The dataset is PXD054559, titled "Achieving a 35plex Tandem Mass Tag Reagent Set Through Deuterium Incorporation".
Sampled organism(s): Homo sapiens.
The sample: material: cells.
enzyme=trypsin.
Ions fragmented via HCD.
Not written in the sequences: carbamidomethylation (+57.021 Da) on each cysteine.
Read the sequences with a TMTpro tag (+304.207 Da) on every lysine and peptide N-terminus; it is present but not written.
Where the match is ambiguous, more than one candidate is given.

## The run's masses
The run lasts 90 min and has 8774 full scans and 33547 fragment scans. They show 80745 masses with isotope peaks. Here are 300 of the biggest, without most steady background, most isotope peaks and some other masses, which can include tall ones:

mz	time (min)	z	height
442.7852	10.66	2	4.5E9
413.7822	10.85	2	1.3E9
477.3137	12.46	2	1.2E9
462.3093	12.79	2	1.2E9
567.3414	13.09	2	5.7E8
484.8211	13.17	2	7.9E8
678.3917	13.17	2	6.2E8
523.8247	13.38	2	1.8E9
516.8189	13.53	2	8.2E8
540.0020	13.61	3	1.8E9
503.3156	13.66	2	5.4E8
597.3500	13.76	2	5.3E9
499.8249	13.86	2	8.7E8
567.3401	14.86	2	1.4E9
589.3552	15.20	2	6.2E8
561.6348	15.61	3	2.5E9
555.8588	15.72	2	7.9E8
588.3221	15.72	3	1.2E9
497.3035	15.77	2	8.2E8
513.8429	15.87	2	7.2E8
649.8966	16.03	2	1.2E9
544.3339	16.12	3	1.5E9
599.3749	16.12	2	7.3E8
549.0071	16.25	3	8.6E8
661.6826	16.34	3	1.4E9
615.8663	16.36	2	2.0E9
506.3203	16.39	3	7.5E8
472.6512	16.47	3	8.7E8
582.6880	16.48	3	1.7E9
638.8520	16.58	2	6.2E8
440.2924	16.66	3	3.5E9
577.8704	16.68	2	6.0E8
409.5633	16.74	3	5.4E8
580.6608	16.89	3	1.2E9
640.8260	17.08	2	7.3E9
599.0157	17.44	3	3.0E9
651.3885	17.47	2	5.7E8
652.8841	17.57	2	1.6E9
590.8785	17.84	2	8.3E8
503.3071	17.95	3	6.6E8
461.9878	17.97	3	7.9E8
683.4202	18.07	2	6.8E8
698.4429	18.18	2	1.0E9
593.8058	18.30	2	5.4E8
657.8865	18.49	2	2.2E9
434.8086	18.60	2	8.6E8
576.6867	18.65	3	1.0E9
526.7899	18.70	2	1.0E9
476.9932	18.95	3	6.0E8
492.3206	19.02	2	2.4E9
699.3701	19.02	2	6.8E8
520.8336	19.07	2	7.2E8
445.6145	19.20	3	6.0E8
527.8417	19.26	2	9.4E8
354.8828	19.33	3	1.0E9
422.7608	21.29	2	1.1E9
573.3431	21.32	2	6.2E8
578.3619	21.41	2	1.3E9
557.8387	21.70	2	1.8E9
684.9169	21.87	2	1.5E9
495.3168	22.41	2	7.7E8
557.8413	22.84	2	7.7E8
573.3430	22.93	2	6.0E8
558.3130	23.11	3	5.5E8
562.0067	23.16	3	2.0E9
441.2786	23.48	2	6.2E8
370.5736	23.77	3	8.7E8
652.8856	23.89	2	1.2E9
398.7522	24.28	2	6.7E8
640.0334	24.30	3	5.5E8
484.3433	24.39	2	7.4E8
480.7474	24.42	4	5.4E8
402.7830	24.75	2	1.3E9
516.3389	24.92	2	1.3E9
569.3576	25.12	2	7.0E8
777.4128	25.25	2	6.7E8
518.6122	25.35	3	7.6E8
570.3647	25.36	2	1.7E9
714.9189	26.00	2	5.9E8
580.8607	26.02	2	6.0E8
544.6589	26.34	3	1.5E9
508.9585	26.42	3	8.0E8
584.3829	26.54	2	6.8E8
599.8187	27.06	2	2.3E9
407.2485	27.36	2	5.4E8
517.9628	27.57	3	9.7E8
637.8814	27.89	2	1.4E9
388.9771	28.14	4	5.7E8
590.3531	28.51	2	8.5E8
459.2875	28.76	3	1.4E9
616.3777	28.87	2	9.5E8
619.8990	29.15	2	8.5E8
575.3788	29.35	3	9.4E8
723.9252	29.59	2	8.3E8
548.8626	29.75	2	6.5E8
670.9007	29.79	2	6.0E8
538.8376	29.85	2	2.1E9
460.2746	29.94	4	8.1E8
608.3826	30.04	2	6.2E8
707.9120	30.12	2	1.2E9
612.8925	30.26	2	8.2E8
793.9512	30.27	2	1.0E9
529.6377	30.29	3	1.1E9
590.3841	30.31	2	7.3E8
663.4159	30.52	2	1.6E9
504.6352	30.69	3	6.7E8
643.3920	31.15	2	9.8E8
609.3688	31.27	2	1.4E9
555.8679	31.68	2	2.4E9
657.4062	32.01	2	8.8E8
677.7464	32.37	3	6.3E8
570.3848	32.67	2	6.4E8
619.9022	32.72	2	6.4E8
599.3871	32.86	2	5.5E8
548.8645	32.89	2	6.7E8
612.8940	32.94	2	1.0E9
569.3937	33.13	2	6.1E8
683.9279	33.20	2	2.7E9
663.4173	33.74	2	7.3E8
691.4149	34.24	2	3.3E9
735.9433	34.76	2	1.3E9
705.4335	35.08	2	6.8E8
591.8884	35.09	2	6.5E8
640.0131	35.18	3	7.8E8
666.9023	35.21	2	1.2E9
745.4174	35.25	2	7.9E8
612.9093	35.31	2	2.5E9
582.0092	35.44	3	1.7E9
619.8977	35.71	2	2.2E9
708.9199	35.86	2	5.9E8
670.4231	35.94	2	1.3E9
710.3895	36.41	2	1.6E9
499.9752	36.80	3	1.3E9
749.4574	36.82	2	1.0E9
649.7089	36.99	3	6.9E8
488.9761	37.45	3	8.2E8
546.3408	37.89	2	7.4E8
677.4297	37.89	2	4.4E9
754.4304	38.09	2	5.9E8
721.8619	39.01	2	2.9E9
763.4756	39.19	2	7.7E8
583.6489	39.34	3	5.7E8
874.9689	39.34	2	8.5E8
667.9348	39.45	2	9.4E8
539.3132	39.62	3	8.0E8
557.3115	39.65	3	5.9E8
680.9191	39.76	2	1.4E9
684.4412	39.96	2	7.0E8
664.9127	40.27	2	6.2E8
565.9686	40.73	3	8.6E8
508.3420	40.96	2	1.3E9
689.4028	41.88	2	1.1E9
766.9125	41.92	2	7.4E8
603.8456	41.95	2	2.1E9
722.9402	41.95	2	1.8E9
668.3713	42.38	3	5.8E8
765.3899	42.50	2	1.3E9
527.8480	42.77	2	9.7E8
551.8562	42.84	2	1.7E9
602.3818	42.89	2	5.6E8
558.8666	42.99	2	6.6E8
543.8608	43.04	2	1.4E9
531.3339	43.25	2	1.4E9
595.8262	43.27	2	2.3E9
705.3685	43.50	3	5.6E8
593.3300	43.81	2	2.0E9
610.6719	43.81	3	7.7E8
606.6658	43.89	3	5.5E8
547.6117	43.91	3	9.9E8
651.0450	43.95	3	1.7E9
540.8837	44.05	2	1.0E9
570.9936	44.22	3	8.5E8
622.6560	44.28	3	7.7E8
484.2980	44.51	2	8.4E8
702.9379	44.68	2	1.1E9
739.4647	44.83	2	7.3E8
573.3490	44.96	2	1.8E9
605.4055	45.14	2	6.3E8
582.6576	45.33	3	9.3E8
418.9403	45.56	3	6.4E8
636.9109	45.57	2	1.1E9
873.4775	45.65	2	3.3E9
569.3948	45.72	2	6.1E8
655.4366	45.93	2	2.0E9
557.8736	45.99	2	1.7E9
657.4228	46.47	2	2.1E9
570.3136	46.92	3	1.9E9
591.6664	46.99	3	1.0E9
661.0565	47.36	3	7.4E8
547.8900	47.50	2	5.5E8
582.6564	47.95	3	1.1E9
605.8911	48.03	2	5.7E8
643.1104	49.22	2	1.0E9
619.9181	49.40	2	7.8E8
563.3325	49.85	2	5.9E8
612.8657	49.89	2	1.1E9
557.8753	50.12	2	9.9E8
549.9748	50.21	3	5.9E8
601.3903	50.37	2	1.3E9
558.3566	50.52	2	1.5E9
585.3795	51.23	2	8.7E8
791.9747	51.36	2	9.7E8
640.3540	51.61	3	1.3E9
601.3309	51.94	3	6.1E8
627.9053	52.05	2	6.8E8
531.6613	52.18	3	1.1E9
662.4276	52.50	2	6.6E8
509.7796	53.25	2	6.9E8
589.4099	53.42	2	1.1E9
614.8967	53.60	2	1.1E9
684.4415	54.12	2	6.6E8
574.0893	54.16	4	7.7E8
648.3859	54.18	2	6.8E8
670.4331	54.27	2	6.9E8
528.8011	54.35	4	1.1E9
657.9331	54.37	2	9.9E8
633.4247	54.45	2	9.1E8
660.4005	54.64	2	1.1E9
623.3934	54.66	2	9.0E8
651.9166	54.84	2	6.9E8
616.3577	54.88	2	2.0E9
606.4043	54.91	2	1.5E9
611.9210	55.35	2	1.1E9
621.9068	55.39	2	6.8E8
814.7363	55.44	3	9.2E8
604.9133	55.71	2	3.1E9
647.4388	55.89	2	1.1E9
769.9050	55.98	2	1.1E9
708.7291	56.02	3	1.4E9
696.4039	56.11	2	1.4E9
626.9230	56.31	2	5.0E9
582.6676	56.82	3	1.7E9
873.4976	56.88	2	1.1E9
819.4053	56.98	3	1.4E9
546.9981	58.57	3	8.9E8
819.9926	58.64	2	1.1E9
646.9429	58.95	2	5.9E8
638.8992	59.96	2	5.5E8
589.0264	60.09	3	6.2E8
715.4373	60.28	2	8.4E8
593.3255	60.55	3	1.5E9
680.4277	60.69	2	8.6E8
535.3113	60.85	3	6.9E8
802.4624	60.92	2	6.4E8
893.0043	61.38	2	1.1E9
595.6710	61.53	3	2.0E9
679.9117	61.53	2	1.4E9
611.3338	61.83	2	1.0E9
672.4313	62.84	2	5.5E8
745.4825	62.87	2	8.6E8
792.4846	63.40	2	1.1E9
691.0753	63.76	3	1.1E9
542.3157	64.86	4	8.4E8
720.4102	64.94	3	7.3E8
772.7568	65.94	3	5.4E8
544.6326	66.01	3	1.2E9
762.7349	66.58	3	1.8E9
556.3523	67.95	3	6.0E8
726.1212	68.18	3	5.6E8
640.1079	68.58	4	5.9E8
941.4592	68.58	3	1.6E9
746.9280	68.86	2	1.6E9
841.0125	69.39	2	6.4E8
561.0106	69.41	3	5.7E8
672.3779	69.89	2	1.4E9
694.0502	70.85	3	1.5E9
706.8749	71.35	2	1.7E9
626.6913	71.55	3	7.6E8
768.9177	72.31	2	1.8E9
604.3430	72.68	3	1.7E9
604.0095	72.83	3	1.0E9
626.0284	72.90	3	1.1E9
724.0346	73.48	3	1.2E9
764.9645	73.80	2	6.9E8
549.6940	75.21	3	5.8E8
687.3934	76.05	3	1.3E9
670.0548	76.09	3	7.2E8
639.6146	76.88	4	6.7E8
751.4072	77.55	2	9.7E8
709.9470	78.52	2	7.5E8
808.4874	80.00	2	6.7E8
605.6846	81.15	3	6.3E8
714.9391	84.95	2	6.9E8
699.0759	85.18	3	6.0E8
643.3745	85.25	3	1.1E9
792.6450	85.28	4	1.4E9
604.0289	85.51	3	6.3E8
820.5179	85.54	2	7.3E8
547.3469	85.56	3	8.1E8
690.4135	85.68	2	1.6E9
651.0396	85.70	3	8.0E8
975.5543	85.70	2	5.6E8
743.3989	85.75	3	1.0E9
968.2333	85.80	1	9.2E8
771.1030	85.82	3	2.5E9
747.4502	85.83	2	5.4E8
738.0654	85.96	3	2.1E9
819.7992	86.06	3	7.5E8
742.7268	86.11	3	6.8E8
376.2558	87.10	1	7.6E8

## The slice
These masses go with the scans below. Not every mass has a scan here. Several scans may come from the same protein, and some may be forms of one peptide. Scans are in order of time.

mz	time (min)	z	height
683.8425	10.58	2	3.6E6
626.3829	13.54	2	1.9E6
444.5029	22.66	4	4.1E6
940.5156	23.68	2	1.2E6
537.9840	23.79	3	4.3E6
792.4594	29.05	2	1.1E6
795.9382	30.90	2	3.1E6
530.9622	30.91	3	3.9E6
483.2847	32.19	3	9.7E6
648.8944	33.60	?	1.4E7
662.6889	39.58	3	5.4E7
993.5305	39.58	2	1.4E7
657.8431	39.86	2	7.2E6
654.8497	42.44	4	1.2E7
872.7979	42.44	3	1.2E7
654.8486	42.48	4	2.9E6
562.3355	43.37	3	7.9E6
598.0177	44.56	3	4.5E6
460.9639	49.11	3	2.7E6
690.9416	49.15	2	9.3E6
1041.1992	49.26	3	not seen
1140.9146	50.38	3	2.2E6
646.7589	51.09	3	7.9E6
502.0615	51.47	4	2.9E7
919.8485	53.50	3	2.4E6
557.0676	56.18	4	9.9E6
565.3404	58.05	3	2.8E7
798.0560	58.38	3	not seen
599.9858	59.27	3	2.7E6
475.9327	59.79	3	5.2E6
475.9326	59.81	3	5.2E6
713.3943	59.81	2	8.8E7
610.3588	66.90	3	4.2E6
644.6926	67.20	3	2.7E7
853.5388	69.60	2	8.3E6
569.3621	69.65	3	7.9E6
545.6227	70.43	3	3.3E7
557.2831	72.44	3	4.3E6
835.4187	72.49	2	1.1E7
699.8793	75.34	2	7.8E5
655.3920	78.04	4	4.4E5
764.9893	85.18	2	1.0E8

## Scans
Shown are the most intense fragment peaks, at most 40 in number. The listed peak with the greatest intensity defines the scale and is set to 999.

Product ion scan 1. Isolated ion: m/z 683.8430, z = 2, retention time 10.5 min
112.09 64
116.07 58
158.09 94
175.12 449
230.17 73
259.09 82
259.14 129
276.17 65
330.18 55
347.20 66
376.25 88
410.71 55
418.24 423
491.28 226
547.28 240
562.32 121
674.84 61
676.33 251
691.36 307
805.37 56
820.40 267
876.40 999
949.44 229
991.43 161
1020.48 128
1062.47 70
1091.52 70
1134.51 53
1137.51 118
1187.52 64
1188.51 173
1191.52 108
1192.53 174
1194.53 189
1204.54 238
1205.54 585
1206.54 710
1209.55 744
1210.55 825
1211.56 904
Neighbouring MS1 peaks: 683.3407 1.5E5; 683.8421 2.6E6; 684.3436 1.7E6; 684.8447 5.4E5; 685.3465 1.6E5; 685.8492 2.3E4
Labelled peaks: {"imm(R-NH3)": 112.09, "y1-NH3": 158.09, "y1": 175.12, "internal-EE": 259.09, "y2-NH3": 259.14, "y2": 276.17, "y3-NH3": 330.18, "y3": 347.20, "b1": 376.25, "y4": 418.24, "b2": 491.28, "y5": 547.28, "b3": 562.32, "parent-H2O++": 674.84, "y6": 676.33, "b4": 691.36, "y7": 805.37, "b5": 820.40, "y8": 876.40, "b6": 949.44, "y9": 991.43, "b7": 1020.48, "b8": 1091.52}
Rank 1: ADAEEEAATR
Confidence: 99%
Source protein: Cytoplasmic dynein 1 intermediate chain 2 (DYNC1I2, Q13409)

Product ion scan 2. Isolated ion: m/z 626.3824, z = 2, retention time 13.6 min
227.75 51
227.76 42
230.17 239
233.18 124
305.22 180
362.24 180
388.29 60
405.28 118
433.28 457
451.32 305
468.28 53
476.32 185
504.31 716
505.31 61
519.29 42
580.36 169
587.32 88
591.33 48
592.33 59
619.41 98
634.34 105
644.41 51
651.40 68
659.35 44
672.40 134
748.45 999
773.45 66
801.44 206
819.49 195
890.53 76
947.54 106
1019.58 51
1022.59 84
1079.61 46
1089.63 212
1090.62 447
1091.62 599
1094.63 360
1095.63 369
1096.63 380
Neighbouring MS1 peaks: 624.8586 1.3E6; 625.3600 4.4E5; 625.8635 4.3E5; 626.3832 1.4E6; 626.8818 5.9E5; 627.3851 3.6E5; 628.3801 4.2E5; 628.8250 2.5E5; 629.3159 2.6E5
Labelled peaks: {"intact tag": 305.22, "b1": 362.24, "a2": 405.28, "b2": 433.28, "y1": 451.32, "a3": 476.32, "b3": 504.31, "y2": 580.36, "a5": 644.41, "y3": 651.40, "b5": 672.40, "y4": 748.45, "a6": 773.45, "b6": 801.44, "y5": 819.49, "y6": 890.53}
Rank 1: GAAPAEK
Confidence: 99%
Source protein: Guanine nucleotide-exchange factor SEC12 (PREB, Q9HCU5)

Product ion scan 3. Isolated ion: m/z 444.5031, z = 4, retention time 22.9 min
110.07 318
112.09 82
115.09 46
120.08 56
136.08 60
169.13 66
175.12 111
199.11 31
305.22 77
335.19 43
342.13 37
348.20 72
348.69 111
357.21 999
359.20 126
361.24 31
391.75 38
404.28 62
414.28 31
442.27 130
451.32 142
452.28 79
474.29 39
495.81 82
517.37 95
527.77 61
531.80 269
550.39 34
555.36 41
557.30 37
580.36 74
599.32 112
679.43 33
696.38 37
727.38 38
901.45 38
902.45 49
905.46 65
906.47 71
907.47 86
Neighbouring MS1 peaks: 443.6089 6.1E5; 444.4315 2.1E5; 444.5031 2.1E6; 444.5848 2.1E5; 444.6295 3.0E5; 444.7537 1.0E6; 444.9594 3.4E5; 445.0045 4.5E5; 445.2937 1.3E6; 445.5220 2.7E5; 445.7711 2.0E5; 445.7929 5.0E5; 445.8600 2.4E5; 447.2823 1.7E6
Labelled peaks: {"imm(R-NH3)": 112.09, "imm(F)": 120.08, "y1": 175.12, "internal-PT": 199.11, "intact tag": 305.22, "internal-PED": 342.13, "y6-H2O++": 348.20, "y6-NH3++": 348.69, "y6++": 357.21, "y3": 359.20, "b3++": 361.24, "b1": 452.28, "b5++": 474.29, "y9++": 527.77, "b6++": 531.80, "y5-NH3": 599.32, "y6-NH3": 696.38}
Rank 1: FLRPEDPTRPSR
Confidence: 99%
Source protein: Phosphoribosylformylglycinamidine synthase (PFAS, O15067)

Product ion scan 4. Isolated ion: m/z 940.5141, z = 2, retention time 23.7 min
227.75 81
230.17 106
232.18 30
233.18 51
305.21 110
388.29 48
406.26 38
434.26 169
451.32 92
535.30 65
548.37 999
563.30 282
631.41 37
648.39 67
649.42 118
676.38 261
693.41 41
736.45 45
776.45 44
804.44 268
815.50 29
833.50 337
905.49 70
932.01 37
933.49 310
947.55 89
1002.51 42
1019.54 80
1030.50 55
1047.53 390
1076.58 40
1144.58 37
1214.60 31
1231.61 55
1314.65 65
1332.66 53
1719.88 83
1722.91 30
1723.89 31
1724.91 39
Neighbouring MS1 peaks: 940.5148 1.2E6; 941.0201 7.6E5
Labelled peaks: {"intact tag": 305.21, "a1": 406.26, "b1": 434.26, "y1": 451.32, "a2": 535.30, "y2": 548.37, "b2": 563.30, "y3-H2O": 631.41, "a3": 648.39, "y3": 649.42, "b3": 676.38, "y4": 736.45, "a4": 776.45, "b4": 804.44, "y5-H2O": 815.50, "y5": 833.50, "a5": 905.49, "parent-NH3++": 932.01, "b5": 933.49, "y6": 947.55, "a6": 1019.54, "b6-NH3": 1030.50, "b6": 1047.53, "y7": 1076.58, "b7": 1144.58, "b8": 1231.61, "b9-H2O": 1314.65, "b9": 1332.66}
Rank 1: EELQENPSTPK
Confidence: 99%
Source protein: Serine/threonine-protein kinase TAO2 (TAOK2, Q9UL54)

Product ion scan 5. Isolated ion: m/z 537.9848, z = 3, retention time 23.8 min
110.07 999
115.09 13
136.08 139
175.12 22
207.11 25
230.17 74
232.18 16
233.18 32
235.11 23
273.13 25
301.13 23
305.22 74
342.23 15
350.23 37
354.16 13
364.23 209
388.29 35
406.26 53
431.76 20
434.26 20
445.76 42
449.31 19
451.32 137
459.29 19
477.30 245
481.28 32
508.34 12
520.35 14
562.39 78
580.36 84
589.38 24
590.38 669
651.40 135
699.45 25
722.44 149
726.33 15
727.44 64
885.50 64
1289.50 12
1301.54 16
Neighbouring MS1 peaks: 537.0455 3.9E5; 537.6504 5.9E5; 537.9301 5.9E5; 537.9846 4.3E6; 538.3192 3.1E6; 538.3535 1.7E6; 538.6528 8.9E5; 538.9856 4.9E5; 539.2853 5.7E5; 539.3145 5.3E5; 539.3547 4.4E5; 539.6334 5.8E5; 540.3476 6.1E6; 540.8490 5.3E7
Labelled peaks: {"imm(H)": 110.07, "imm(Y)": 136.08, "internal-YA-CO": 207.11, "internal-YA": 235.11, "internal-HY-CO": 273.13, "internal-HY": 301.13, "intact tag": 305.22, "b4++": 364.23, "b1": 406.26, "b5++": 445.76, "a2": 449.31, "y1": 451.32, "b2-H2O": 459.29, "b2": 477.30, "b6++": 481.28, "a3": 562.39, "y2": 580.36, "b3": 590.38, "y3": 651.40, "a4": 699.45, "y4": 722.44, "b4": 727.44, "y5": 885.50}
Rank 1: TALHYAAEK
Confidence: 99%
Source protein: Ankyrin repeat and SOCS box protein 8 (ASB8, Q9H765)

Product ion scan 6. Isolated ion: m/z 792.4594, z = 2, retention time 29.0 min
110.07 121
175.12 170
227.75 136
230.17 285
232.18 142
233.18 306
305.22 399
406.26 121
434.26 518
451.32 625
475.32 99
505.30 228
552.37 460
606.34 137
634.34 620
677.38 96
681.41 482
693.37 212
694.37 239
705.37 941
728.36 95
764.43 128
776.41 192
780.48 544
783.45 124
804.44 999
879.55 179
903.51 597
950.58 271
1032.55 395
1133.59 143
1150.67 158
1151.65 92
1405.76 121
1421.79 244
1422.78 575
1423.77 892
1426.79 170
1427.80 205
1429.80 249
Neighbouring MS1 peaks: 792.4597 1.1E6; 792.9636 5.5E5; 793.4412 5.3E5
Labelled peaks: {"intact tag": 305.22, "a1": 406.26, "b1": 434.26, "y1": 451.32, "b2": 505.30, "y2": 552.37, "a3": 606.34, "b3": 634.34, "a4": 677.38, "y3": 681.41, "b4": 705.37, "y4": 780.48, "parent-H2O++": 783.45, "b5": 804.44, "y5": 879.55, "b6": 903.51, "y6": 950.58, "b7": 1032.55, "y8": 1150.67}
Rank 1: EAEAVVETK
Confidence: 99%
Source protein: Peptidyl-glycine alpha-amidating monooxygenase (PAM, P19021)

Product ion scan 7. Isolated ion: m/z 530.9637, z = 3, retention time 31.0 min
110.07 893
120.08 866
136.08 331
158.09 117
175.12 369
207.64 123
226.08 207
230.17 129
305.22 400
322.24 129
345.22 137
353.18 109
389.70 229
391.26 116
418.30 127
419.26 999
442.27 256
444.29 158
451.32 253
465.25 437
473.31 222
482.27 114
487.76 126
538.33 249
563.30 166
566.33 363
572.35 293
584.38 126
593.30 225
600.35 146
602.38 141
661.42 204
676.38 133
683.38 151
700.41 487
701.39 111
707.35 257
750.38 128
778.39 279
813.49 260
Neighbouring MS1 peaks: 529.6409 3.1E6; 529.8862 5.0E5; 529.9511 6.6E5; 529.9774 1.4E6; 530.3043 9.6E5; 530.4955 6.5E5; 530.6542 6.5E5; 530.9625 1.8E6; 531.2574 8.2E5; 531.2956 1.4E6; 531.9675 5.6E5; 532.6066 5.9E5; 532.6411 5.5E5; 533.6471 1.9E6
Labelled peaks: {"y1-NH3": 158.09, "y1": 175.12, "intact tag": 305.22, "y3": 345.22, "y4": 444.29, "b1": 465.25, "y5": 572.35, "b2": 593.30, "y6-NH3": 683.38, "y6": 700.41, "b3": 707.35, "b4": 778.39, "y7": 813.49}
Rank 1: CQNALQQVVAR
Confidence: 99%
Source protein: Glutamine--fructose-6-phosphate aminotransferase [isomerizing] 1 (GFPT1, Q06210)

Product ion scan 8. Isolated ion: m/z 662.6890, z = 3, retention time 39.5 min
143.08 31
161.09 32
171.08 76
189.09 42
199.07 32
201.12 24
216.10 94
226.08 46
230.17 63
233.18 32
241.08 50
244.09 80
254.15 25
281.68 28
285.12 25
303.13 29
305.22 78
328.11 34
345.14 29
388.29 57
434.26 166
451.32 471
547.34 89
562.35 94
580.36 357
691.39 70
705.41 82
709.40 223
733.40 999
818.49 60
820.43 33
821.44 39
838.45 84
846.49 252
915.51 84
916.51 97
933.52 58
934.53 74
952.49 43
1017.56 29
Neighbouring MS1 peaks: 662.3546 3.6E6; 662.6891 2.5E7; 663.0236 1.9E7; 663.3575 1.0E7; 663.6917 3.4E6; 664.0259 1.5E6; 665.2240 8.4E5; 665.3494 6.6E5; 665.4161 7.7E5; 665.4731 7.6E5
Labelled peaks: {"internal-ST-CO": 161.09, "internal-ST-H2O": 171.08, "internal-ST": 189.09, "internal-IS": 201.12, "internal-TN": 216.10, "internal-NE-H2O": 226.08, "internal-NE": 244.09, "y2-H2O++": 281.68, "internal-STN-H2O": 285.12, "internal-STN": 303.13, "intact tag": 305.22, "internal-TNE": 345.14, "b1": 434.26, "y1": 451.32, "b2": 547.34, "y2-H2O": 562.35, "y2": 580.36, "y3-H2O": 691.39, "a4": 705.41, "y3": 709.40, "b4": 733.40, "a5": 818.49, "y4": 838.45, "b5": 846.49, "b6-H2O": 915.51, "b6-H2O isotope": 916.51, "b6": 933.52, "y5": 952.49}
Rank 1: ELDAISTNEEEK
Confidence: 99%
Source protein: DNA primase small subunit (PRIM1, P49642)

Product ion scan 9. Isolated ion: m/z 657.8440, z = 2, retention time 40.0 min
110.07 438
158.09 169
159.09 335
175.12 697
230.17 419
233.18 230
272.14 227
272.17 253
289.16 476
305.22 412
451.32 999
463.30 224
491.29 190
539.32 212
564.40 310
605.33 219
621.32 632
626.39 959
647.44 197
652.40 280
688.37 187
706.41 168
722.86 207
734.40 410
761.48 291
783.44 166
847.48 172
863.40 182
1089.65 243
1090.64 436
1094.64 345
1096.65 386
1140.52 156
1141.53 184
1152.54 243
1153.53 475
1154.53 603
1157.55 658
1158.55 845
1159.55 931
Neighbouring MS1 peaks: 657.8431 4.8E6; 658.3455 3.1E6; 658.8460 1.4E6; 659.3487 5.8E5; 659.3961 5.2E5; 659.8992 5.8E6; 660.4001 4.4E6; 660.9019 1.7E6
Labelled peaks: {"y1-NH3": 158.09, "y1": 175.12, "y2-NH3": 272.14, "y2": 289.16, "intact tag": 305.22, "b2": 539.32, "b3": 652.40, "b4": 783.44, "y7": 863.40}
Rank 1: FSLMNENR
Confidence: 99%
Source protein: Coiled-coil domain-containing protein 18 (CCDC18, Q5T9S5)

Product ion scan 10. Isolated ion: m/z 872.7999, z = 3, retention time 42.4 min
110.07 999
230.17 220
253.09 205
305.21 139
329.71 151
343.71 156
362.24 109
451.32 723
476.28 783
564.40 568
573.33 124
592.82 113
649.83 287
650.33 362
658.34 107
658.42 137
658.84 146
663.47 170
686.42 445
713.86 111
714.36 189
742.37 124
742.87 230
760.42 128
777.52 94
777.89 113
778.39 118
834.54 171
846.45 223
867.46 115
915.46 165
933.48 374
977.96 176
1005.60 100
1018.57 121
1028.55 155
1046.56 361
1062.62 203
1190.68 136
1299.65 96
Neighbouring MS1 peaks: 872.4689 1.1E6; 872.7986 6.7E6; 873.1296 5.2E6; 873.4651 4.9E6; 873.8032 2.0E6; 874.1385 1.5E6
Labelled peaks: {"imm(H)": 110.07, "internal-HD": 253.09, "intact tag": 305.21, "b1": 362.24, "y1": 451.32, "b2": 476.28, "y2": 564.40, "b3": 573.33, "b9++": 649.83, "b9++ isotope": 650.33, "a4": 658.42, "y3": 663.47, "b4": 686.42, "b10++": 713.86, "b10++ isotope": 714.36, "b11++": 742.37, "y4": 777.52, "b12++": 777.89, "b12++ isotope": 778.39, "y5": 834.54, "b5": 846.45, "b6-H2O": 915.46, "b6": 933.48, "y7": 1005.60, "b7-H2O": 1028.55, "b7": 1046.56, "y8": 1062.62, "y10": 1190.68}
Rank 1: GNPICSLHDQGAGGNGNVLK
Confidence: 99%
Source protein: Phosphoribosylformylglycinamidine synthase (PFAS, O15067)

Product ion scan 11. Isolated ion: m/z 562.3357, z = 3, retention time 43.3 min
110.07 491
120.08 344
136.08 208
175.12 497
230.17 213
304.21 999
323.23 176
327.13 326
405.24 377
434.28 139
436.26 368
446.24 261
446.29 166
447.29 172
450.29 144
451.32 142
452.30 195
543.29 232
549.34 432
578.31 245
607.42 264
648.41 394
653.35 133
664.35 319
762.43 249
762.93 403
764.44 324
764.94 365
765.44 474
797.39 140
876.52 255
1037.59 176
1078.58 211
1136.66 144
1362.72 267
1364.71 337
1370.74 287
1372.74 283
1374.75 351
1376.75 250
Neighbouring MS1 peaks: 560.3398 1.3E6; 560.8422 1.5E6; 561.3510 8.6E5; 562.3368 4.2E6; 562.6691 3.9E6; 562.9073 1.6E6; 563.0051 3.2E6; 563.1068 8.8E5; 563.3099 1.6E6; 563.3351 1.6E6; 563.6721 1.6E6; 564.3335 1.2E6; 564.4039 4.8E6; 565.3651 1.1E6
Labelled peaks: {"y1": 175.12, "y2++": 304.21, "y4++": 405.24, "b1": 436.26, "b2": 549.34, "y2": 607.42, "b3": 648.41, "b5": 876.52, "y6": 1037.59, "b7": 1078.58, "y7": 1136.66}
Rank 1: MLVLDSDKR
Confidence: 99%
Source protein: Mitogen-activated protein kinase 14 (MAPK14, Q16539)

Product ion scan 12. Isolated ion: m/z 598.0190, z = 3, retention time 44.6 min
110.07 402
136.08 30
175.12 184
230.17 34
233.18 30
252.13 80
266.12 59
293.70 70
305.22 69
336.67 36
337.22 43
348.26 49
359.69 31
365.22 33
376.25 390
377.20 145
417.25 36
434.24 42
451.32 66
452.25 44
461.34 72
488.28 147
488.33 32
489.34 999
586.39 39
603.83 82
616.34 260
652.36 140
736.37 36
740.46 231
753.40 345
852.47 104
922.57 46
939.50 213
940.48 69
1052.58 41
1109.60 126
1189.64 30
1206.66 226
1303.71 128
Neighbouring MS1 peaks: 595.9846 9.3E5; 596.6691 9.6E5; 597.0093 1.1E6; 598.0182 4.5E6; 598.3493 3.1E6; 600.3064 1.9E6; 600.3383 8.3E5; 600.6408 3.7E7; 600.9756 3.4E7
Labelled peaks: {"imm(H)": 110.07, "y1": 175.12, "internal-PPG": 252.13, "internal-HQ": 266.12, "intact tag": 305.22, "a1": 348.26, "internal-LPPG": 365.22, "b1": 376.25, "y6++": 377.20, "y3": 417.25, "internal-PPGLS": 452.25, "a2": 461.34, "y4": 488.28, "b2": 489.34, "b3": 586.39, "y11++": 603.83, "y5": 616.34, "y12++": 652.36, "y6-NH3": 736.37, "b5": 740.46, "y6": 753.40, "y7": 852.47, "b7-H2O": 922.57, "y8": 939.50, "y9": 1052.58, "y10": 1109.60, "y11-NH3": 1189.64, "y11": 1206.66, "y12": 1303.71}
Rank 1: ALPPGLSVHQALER
Confidence: 99%
Source protein: Phosphoribosylformylglycinamidine synthase (PFAS, O15067)

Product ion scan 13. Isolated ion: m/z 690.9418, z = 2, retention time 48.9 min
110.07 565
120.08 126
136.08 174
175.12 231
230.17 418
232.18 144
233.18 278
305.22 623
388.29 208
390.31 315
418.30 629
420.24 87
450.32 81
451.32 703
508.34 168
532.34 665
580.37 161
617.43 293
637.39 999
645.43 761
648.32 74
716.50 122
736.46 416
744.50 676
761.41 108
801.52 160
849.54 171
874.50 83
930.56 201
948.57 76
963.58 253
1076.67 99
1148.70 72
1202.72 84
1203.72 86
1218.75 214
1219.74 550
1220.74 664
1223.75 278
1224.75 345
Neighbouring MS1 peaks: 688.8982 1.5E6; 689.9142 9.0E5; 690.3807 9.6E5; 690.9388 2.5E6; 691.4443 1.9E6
Labelled peaks: {"intact tag": 305.22, "a1": 390.31, "b1": 418.30, "y1": 451.32, "b2": 532.34, "y2": 580.37, "a3": 617.43, "y3": 637.39, "b3": 645.43, "a4": 716.50, "y4": 736.46, "b4": 744.50, "b5": 801.52, "y5": 849.54, "b6": 930.56, "y6": 963.58}
Rank 1: LNLVGEK
Confidence: 99%
Source protein: Translation machinery-associated protein 16 (TMA16, Q96EY4)

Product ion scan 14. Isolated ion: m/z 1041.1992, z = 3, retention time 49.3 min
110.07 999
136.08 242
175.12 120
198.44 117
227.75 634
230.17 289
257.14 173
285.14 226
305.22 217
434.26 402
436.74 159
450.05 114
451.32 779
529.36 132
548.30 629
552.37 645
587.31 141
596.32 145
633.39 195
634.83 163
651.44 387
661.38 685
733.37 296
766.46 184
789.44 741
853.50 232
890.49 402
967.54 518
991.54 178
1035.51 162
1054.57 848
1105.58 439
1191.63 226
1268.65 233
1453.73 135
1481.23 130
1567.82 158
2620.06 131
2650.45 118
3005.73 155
Labelled peaks: {"imm(H)": 110.07, "imm(Y)": 136.08, "internal-FH-CO": 257.14, "internal-FH": 285.14, "intact tag": 305.22, "b1": 434.26, "y1": 451.32, "b2": 548.30, "y2": 552.37, "y8-H2O++": 587.31, "y8++": 596.32, "a3": 633.39, "y3": 651.44, "b3": 661.38, "y4": 766.46, "b4": 789.44, "y5": 853.50, "b5": 890.49, "y6": 967.54, "b6": 991.54, "y7": 1054.57, "b7": 1105.58, "y8": 1191.63, "b8": 1268.65, "y10": 1453.73}
Rank 1: ENIQTTNYNTALDFHSNSDVTK picked at isotope +1
Confidence: 98%
Source protein: Outer kinetochore KNL1 complex subunit KNL1 (KNL1, Q8NG31)

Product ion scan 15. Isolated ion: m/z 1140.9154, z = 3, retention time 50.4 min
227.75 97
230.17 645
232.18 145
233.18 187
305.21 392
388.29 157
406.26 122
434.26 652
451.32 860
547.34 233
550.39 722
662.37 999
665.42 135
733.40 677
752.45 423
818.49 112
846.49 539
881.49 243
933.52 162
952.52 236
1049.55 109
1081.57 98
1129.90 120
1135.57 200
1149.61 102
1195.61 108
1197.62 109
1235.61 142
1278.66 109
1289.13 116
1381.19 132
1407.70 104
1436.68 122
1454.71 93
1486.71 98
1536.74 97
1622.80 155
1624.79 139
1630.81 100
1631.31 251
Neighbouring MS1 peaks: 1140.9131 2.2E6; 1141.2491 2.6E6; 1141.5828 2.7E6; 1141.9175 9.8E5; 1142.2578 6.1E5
Relative to scan 8, the neutral mass is about 1434.68 Da heavier. Shared peaks include scan 8's b1, b2, b4, b5, b6 and y1.
Labelled peaks: {"intact tag": 305.21, "a1": 406.26, "b1": 434.26, "y1": 451.32, "b2": 547.34, "y2": 550.39, "b3": 662.37, "y3": 665.42, "b4": 733.40, "y4": 752.45, "a5": 818.49, "b5": 846.49, "y5": 881.49, "b6": 933.52, "y6": 952.52, "y7": 1081.57, "y8": 1195.61, "y16-H2O++": 1235.61, "y10-NH3": 1436.68}
Rank 1: ELDAISTNEEEKEENEAESDVK
Confidence: 99%
Source protein: DNA primase small subunit (PRIM1, P49642)

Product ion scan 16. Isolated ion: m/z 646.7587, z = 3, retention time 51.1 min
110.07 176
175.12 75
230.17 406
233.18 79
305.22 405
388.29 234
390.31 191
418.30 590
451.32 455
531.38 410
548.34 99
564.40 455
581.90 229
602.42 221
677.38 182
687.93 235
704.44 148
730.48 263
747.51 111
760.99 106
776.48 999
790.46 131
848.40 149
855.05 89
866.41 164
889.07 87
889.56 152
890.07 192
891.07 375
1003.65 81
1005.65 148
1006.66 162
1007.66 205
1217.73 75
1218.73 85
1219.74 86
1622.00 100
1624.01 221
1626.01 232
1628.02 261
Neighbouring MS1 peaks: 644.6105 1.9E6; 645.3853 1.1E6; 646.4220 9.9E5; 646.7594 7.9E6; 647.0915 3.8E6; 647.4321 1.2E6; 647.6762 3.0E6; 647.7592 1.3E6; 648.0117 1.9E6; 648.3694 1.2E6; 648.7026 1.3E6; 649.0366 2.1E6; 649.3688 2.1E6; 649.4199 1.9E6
Labelled peaks: {"intact tag": 305.22, "a1": 390.31, "b1": 418.30, "y1": 451.32, "b2": 531.38, "y2": 564.40, "b5++": 581.90, "b3": 602.42, "b7++": 687.93, "y7++": 704.44, "b4": 730.48, "y8++": 760.99, "y4": 776.48}
Rank 1: LIAQKPDLK
Confidence: 99%
Source protein: N6-Methyl-AMP deaminase (MAPDA, Q6DHV7)

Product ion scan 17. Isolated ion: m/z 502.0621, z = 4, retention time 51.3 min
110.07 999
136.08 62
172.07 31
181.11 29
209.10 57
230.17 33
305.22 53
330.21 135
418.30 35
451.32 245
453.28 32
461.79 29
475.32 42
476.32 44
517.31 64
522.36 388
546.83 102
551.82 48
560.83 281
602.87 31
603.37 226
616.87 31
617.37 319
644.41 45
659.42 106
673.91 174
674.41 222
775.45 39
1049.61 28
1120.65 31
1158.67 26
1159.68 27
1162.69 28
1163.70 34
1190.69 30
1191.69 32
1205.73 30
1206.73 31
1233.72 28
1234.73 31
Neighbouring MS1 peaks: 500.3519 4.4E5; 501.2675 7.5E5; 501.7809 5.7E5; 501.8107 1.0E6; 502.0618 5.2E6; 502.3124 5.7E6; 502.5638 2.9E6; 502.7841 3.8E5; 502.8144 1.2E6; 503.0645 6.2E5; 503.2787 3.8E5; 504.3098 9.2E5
Labelled peaks: {"imm(H)": 110.07, "internal-HA-CO": 181.11, "internal-HA": 209.10, "intact tag": 305.22, "y3++": 330.21, "b1": 418.30, "y1": 451.32, "b5++": 453.28, "b6++": 517.31, "y2": 522.36, "b7-H2O++": 551.82, "b7++": 560.83, "b8++": 617.37, "b3-NH3": 644.41, "y3": 659.42, "b9++": 673.91, "b9++ isotope": 674.41, "b7": 1120.65, "a8": 1205.73, "a8 isotope": 1206.73, "b8": 1233.72, "b8 isotope": 1234.73}
Rank 1: LSRPFQSIIHAK
Confidence: 99%
Source protein: Mitogen-activated protein kinase 14 (MAPK14, Q16539)

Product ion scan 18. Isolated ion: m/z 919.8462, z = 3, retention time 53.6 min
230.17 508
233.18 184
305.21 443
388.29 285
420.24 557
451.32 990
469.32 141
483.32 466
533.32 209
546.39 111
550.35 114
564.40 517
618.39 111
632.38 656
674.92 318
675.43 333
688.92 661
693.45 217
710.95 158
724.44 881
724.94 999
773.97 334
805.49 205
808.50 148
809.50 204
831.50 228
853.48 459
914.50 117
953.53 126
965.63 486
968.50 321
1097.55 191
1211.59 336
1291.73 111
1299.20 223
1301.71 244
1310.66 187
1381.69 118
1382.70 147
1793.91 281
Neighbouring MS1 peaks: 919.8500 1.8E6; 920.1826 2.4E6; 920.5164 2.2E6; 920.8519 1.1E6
Labelled peaks: {"intact tag": 305.21, "b1": 420.24, "y1": 451.32, "b3++": 483.32, "b2": 533.32, "y2-H2O": 546.39, "y2": 564.40, "b6++": 632.38, "y3-H2O": 675.43, "b7++": 688.92, "y3": 693.45, "b8++": 724.44, "b8++ isotope": 724.94, "b9++": 773.97, "y4": 853.48, "b3": 965.63, "y5": 968.50, "y6": 1097.55, "y7": 1211.59, "y8": 1310.66, "y9": 1381.69, "y9 isotope": 1382.70}
Rank 1: DLKPSNLAVNEDCELK
Confidence: 99%
Source protein: Mitogen-activated protein kinase 14 (MAPK14, Q16539)

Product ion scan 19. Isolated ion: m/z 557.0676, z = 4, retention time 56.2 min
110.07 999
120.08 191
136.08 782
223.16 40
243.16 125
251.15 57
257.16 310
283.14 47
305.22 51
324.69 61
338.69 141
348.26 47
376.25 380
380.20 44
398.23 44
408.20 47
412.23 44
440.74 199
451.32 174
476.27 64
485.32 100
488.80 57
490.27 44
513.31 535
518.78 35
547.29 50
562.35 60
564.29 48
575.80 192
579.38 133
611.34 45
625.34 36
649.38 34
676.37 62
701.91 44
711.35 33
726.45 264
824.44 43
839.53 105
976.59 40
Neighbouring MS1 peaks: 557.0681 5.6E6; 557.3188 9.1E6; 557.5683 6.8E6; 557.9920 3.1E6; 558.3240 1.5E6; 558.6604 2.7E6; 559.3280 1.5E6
Labelled peaks: {"imm(H)": 110.07, "imm(F)": 120.08, "imm(Y)": 136.08, "internal-HL-CO": 223.16, "internal-HL": 251.15, "b2++": 257.16, "intact tag": 305.22, "b3++": 338.69, "a1": 348.26, "b1": 376.25, "b4++": 412.23, "b5++": 440.74, "y1": 451.32, "a2": 485.32, "y5++": 488.80, "b6++": 490.27, "b2": 513.31, "b7++": 518.78, "b8++": 547.29, "y2-NH3": 562.35, "b9++": 575.80, "y2": 579.38, "b10++": 625.34, "b3": 676.37, "y11++": 701.91, "y3": 726.45, "y4": 839.53, "y5": 976.59}
Rank 1: AHYFGVGGGVHLFQK
Confidence: 99%
Source protein: Histidine protein methyltransferase 1 homolog (METTL18, O95568)

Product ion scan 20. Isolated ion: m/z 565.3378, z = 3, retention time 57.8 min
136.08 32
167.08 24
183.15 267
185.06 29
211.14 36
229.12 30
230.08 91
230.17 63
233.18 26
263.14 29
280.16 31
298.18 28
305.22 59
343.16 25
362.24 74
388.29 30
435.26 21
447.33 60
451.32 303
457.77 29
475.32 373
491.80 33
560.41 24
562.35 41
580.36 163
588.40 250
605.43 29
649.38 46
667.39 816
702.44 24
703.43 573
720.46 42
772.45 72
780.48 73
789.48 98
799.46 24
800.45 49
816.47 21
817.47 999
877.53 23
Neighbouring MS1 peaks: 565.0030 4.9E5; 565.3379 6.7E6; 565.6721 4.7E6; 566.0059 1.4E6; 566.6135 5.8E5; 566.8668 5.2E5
Labelled peaks: {"internal-PI-CO": 183.15, "internal-PI": 211.14, "internal-LD": 229.12, "internal-DN": 230.08, "internal-PIS-H2O": 280.16, "internal-PIS": 298.18, "intact tag": 305.22, "internal-LDN": 343.16, "b1": 362.24, "a2": 447.33, "y1": 451.32, "b2": 475.32, "a3": 560.41, "y2-H2O": 562.35, "y2": 580.36, "b3": 588.40, "y3-H2O": 649.38, "y3": 667.39, "b4": 703.43, "y4": 780.48, "a5": 789.48, "b5-H2O": 799.46, "b5-NH3": 800.45, "b5": 817.47, "y5": 877.53}
Rank 1: GLLDNPISEK
Confidence: 99%
Source protein: Outer kinetochore KNL1 complex subunit KNL1 (KNL1, Q8NG31)

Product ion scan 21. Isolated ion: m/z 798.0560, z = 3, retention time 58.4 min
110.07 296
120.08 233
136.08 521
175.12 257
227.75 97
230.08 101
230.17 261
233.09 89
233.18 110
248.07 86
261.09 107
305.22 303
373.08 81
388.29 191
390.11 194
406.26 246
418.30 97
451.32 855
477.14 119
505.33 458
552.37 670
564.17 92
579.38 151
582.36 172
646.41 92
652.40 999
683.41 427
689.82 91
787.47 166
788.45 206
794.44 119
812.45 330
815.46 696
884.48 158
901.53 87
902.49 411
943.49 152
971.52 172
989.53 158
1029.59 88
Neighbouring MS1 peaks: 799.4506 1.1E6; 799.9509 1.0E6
Labelled peaks: {"imm(F)": 120.08, "imm(Y)": 136.08, "internal-ND": 230.08, "internal-MT": 233.09, "internal-SC": 248.07, "internal-ME": 261.09, "intact tag": 305.22, "internal-CND": 390.11, "b1": 406.26, "y1": 451.32, "internal-SCND": 477.14, "b2": 505.33, "y2": 552.37, "b3": 652.40, "y3": 683.41, "a4": 787.47, "y4-H2O": 794.44, "y4": 812.45, "b4": 815.46, "b5-H2O": 884.48, "b5": 902.49, "y5": 943.49, "b6-H2O": 971.52, "b6": 989.53}
Rank 1: TVFYSSCNDAMEMTK
Confidence: 99%
Source protein: Outer kinetochore KNL1 complex subunit KNL1 (KNL1, Q8NG31)

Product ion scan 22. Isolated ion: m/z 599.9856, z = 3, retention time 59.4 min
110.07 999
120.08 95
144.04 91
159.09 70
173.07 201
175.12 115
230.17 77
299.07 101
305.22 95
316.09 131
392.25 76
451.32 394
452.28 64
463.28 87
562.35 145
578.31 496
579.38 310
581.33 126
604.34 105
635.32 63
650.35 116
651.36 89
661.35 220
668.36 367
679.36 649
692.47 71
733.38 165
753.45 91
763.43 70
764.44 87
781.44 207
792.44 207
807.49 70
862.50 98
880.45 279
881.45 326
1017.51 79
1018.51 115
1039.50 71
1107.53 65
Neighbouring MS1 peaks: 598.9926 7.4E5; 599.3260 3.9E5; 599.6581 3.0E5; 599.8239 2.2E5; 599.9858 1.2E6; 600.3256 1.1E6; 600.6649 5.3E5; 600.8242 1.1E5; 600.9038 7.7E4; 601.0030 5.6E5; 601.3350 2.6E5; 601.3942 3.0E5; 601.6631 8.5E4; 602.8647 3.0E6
Labelled peaks: {"imm(H)": 110.07, "imm(F)": 120.08, "y1": 175.12, "intact tag": 305.22, "b1": 452.28, "b2": 581.33, "y5": 604.34, "b3-H2O": 650.35, "b3": 668.36, "y6": 733.38, "a4": 753.45, "b4-H2O": 763.43, "b4": 781.44, "y7": 880.45, "y8": 1017.51}
Rank 1: FESIHFELTQSR
Confidence: 99%
Source protein: Coiled-coil domain-containing protein 18 (CCDC18, Q5T9S5)

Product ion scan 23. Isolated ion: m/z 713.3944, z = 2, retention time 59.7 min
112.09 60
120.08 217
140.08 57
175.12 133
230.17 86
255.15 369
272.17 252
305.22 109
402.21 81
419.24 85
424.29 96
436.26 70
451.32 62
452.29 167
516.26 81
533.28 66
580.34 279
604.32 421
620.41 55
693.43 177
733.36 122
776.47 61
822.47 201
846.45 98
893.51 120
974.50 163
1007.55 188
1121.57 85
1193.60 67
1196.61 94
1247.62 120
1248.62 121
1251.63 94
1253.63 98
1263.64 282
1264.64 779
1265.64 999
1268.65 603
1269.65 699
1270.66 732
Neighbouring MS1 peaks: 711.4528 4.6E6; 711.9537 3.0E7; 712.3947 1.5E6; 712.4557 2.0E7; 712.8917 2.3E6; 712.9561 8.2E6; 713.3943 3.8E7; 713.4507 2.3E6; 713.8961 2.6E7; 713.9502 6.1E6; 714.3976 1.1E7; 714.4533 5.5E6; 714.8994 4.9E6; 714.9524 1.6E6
Labelled peaks: {"imm(R-NH3)": 112.09, "imm(F)": 120.08, "y1": 175.12, "y2-NH3": 255.15, "y2": 272.17, "intact tag": 305.22, "y3-NH3": 402.21, "y3": 419.24, "a1": 424.29, "b1": 452.29, "y4-NH3": 516.26, "y4": 533.28, "b2": 580.34, "y5": 604.32, "b3": 693.43, "y6": 733.36, "b4": 822.47, "y7": 846.45, "b5": 893.51, "y8": 974.50, "b6": 1007.55}
Rank 1: FQIEANFPR
Confidence: 99%
Source protein: FAS-associated factor 2 (FAF2, Q96CS3)

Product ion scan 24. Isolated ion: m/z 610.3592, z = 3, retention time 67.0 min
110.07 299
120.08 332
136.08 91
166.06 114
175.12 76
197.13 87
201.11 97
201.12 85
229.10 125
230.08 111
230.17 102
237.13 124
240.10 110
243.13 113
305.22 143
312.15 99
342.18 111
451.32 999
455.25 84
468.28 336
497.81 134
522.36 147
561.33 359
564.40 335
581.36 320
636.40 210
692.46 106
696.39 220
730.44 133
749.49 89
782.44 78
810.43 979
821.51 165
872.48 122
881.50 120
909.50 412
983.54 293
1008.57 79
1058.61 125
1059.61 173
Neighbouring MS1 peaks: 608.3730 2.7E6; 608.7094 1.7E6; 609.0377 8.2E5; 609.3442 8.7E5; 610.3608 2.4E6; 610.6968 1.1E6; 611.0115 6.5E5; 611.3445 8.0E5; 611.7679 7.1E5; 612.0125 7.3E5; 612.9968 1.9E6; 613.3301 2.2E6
Labelled peaks: {"imm(Y)": 136.08, "internal-N[Deamidated]N": 230.08, "intact tag": 305.22, "y1": 451.32, "b1": 468.28, "y2": 564.40, "b2": 581.36, "y3": 692.46, "b3": 696.39, "a4": 782.44, "b4": 810.43, "y4": 821.51, "a5": 881.50, "b5": 909.50, "b6": 1008.57}
Rank 1: YLN[Deamidated]NVVEQLK
Confidence: 98%
Source protein: Mitotic spindle assembly checkpoint protein MAD2A (MAD2L1, Q13257)

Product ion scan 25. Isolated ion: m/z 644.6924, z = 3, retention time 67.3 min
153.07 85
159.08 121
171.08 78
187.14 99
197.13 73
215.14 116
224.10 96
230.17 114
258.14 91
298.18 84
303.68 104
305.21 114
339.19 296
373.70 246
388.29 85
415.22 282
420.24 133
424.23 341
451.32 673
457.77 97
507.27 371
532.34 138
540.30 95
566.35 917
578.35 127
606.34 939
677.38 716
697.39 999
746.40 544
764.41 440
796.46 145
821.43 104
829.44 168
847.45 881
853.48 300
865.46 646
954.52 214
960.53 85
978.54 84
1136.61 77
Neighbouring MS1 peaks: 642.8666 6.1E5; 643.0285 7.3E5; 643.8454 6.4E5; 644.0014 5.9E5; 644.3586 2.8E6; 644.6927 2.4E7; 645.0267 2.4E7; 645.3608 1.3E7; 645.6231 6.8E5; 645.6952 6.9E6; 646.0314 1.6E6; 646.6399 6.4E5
Labelled peaks: {"internal-AS": 159.08, "internal-TI-CO": 187.14, "internal-TI-H2O": 197.13, "internal-TI": 215.14, "internal-SVA": 258.14, "intact tag": 305.21, "b1": 420.24, "y1": 451.32, "b2": 507.27, "y2": 566.35, "a3": 578.35, "b3": 606.34, "b4": 677.38, "y3": 697.39, "b5-H2O": 746.40, "b5": 764.41, "y4": 796.46, "b6-H2O": 847.45, "y5": 853.48, "b6": 865.46, "y6": 954.52, "b7-H2O": 960.53, "b7": 978.54, "b9": 1136.61}
Rank 1: DSVASTITGVMDK
Confidence: 99%
Source protein: Perilipin-2 (PLIN2, Q99541)

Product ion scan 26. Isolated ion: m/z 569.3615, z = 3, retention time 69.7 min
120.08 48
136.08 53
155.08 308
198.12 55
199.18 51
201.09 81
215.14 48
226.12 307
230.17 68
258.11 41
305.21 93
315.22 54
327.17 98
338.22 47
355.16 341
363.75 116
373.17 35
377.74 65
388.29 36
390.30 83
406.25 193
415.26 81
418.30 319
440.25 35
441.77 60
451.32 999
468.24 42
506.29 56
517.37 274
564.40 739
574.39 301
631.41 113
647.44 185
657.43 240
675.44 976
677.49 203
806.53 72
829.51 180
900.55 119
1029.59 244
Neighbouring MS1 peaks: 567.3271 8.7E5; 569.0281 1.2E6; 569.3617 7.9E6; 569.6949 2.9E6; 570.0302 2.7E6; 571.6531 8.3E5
Labelled peaks: {"internal-PG": 155.08, "internal-AE": 201.09, "internal-PGA": 226.12, "internal-GAE": 258.11, "intact tag": 305.21, "internal-TPGA": 327.17, "internal-PGAE": 355.16, "a1": 390.30, "b1": 418.30, "y1": 451.32, "internal-PGAEL": 468.24, "b2": 517.37, "y2": 564.40, "b3": 574.39, "a4": 647.44, "b4-H2O": 657.43, "b4": 675.44, "y3": 677.49, "y4": 806.53, "b6": 829.51, "b7": 900.55, "b8": 1029.59}
Rank 1: LVGTPGAELLK
Confidence: 99%
Source protein: Mitogen-activated protein kinase 14 (MAPK14, Q16539)

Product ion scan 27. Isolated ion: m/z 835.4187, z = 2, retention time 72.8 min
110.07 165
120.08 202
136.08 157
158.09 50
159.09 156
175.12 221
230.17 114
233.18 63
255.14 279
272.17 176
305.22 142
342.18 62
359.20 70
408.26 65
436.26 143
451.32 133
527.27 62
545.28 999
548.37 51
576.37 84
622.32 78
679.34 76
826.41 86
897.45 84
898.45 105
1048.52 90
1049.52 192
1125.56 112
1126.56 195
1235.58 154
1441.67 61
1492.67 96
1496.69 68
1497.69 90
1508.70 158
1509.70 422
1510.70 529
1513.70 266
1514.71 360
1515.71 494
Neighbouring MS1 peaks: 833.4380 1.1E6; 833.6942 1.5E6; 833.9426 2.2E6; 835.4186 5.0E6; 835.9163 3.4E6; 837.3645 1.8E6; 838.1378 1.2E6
Labelled peaks: {"imm(F)": 120.08, "y1-NH3": 158.09, "imm(W)": 159.09, "y1": 175.12, "y2-NH3": 255.14, "y2": 272.17, "intact tag": 305.22, "y3-NH3": 342.18, "y3": 359.20, "a1": 408.26, "b1": 436.26, "y4-H2O": 527.27, "y4": 545.28, "b3": 622.32, "b4": 679.34, "b5": 826.41, "b6": 897.45, "y9": 1048.52, "b8": 1125.56}
Rank 1: MGEGFALDWSPR
Confidence: 99%
Source protein: Glutamate-rich WD repeat-containing protein 1 (GRWD1, Q9BQ67)

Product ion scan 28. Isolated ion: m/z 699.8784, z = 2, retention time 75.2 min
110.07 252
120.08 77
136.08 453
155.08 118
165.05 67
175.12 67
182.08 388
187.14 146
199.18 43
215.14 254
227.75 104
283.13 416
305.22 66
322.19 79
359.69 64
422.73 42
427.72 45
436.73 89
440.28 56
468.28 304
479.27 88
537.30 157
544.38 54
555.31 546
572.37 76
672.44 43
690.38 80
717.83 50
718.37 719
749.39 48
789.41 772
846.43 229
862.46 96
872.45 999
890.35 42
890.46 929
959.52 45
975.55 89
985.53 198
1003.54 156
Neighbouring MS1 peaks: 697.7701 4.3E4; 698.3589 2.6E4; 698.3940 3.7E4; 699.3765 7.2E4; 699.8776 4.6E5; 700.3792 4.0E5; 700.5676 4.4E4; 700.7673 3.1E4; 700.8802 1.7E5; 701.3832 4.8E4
Labelled peaks: {"imm(Y)": 136.08, "y1": 182.08, "internal-TL-CO": 187.14, "internal-TL": 215.14, "y2": 283.13, "intact tag": 305.22, "a1": 440.28, "b1": 468.28, "b2-H2O": 537.30, "b2": 555.31, "a3": 690.38, "b3": 718.37, "b4": 789.41, "a5": 862.46, "b5-H2O": 872.45, "b5": 890.46, "a6": 975.55, "b6-H2O": 985.53, "b6": 1003.54}
Rank 1: YSYATLITY
Confidence: 99%
Source protein: Forkhead box protein J2 (FOXJ2, Q9P0K8)

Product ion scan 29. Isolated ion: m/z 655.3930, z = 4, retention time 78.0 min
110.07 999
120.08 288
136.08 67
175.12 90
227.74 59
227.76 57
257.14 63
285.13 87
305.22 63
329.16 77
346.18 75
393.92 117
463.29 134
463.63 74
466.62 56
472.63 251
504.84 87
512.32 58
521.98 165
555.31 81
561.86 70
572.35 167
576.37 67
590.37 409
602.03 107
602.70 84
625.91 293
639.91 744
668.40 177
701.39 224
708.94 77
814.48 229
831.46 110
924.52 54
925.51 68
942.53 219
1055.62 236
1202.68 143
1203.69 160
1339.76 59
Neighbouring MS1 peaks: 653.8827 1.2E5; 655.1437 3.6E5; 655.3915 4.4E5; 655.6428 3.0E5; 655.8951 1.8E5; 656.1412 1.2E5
Labelled peaks: {"imm(H)": 110.07, "imm(F)": 120.08, "y1": 175.12, "internal-HF-CO": 257.14, "internal-HF": 285.13, "intact tag": 305.22, "y3-NH3": 329.16, "y3": 346.18, "b2": 463.29, "b8+++": 472.63, "b4++": 504.84, "b5++": 561.86, "y5": 572.35, "b3": 576.37, "b6++": 590.37, "b11+++": 602.03, "b7++": 639.91, "y6": 701.39, "y7": 814.48, "y8-H2O": 924.52, "y8-NH3": 925.51, "y8": 942.53, "y9": 1055.62, "y10": 1202.68, "y10 isotope": 1203.69, "y11": 1339.76}
Rank 1: TGIKNGVHFLQLELINGR picked at isotope +1
Confidence: 99%
Source protein: Guanine nucleotide-exchange factor SEC12 (PREB, Q9HCU5)

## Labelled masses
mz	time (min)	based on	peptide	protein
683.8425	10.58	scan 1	ADAEEEAATR	DYNC1I2
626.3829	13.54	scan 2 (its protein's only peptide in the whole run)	GAAPAEK	PREB (rests on one peptide)
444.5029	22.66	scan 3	FLRPEDPTRPSR	PFAS
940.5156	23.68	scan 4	EELQENPSTPK	TAOK2
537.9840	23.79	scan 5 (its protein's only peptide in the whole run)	TALHYAAEK	ASB8 (rests on one peptide)
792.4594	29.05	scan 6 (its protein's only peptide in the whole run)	EAEAVVETK	PAM (rests on one peptide)
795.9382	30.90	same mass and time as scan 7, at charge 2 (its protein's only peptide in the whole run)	CQNALQQVVAR	GFPT1 (rests on one peptide)
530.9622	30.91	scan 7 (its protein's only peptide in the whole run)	CQNALQQVVAR	GFPT1 (rests on one peptide)
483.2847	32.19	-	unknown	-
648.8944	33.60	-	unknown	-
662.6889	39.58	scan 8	ELDAISTNEEEK	PRIM1
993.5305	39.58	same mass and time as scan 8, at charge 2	ELDAISTNEEEK	PRIM1
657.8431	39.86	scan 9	FSLMNENR	CCDC18
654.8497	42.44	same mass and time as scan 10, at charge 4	GNPICSLHDQGAGGNGNVLK	PFAS
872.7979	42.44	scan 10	GNPICSLHDQGAGGNGNVLK	PFAS
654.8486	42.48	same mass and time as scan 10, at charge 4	GNPICSLHDQGAGGNGNVLK	PFAS
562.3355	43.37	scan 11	MLVLDSDKR	MAPK14
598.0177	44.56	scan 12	ALPPGLSVHQALER	PFAS
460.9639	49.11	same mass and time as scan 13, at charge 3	LNLVGEK	TMA16
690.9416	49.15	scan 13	LNLVGEK	TMA16
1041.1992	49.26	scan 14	ENIQTTNYNTALDFHSNSDVTK picked at isotope +1	KNL1
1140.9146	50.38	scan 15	ELDAISTNEEEKEENEAESDVK	PRIM1
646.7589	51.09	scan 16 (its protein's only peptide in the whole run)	LIAQKPDLK	MAPDA (rests on one peptide)
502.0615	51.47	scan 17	LSRPFQSIIHAK	MAPK14
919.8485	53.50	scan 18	DLKPSNLAVNEDCELK	MAPK14
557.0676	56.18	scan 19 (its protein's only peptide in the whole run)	AHYFGVGGGVHLFQK	METTL18 (rests on one peptide)
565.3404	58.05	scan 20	GLLDNPISEK	KNL1
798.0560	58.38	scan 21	TVFYSSCNDAMEMTK	KNL1
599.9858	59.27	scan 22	FESIHFELTQSR	CCDC18
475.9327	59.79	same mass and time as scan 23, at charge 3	FQIEANFPR	FAF2
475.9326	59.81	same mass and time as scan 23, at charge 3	FQIEANFPR	FAF2
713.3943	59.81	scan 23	FQIEANFPR	FAF2
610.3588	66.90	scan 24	YLN[Deamidated]NVVEQLK	MAD2L1
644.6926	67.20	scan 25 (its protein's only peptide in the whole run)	DSVASTITGVMDK	PLIN2 (rests on one peptide)
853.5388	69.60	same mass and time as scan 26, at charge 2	LVGTPGAELLK	MAPK14
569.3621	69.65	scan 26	LVGTPGAELLK	MAPK14
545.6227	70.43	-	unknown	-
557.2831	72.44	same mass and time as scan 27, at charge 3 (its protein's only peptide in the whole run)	MGEGFALDWSPR	GRWD1 (rests on one peptide)
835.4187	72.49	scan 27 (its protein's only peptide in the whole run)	MGEGFALDWSPR	GRWD1 (rests on one peptide)
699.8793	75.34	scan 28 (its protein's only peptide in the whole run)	YSYATLITY	FOXJ2 (rests on one peptide)
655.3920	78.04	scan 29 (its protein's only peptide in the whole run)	TGIKNGVHFLQLELINGR picked at isotope +1	PREB (rests on one peptide)
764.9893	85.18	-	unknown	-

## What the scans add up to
- Scans 2 and 29: 2 peptides of Guanine nucleotide-exchange factor SEC12 (PREB, Q9HCU5). These scans cover residues 39-56 and 120-126 of its 417 residues.
- Scans 3, 10 and 12: 3 peptides of Phosphoribosylformylglycinamidine synthase (PFAS, O15067). These scans cover residues 283-294, 508-527 and 654-667 of its 1338 residues.
- Scans 8 and 15: 2 peptides of DNA primase small subunit (PRIM1, P49642). These scans cover residues 356-377 of its 420 residues.
- Scans 9 and 22: 2 peptides of Coiled-coil domain-containing protein 18 (CCDC18, Q5T9S5). These scans cover residues 141-152 and 358-365 of its 1454 residues.
- Scans 11, 17, 18 and 26: 4 peptides of Mitogen-activated protein kinase 14 (MAPK14, Q16539). These scans cover residues 55-66, 150-165, 238-248 and 288-296 of its 360 residues.
- Scans 14, 20 and 21: 3 peptides of Outer kinetochore KNL1 complex subunit KNL1 (KNL1, Q8NG31). These scans cover residues 190-199, 453-467 and 1535-1556 of its 2342 residues.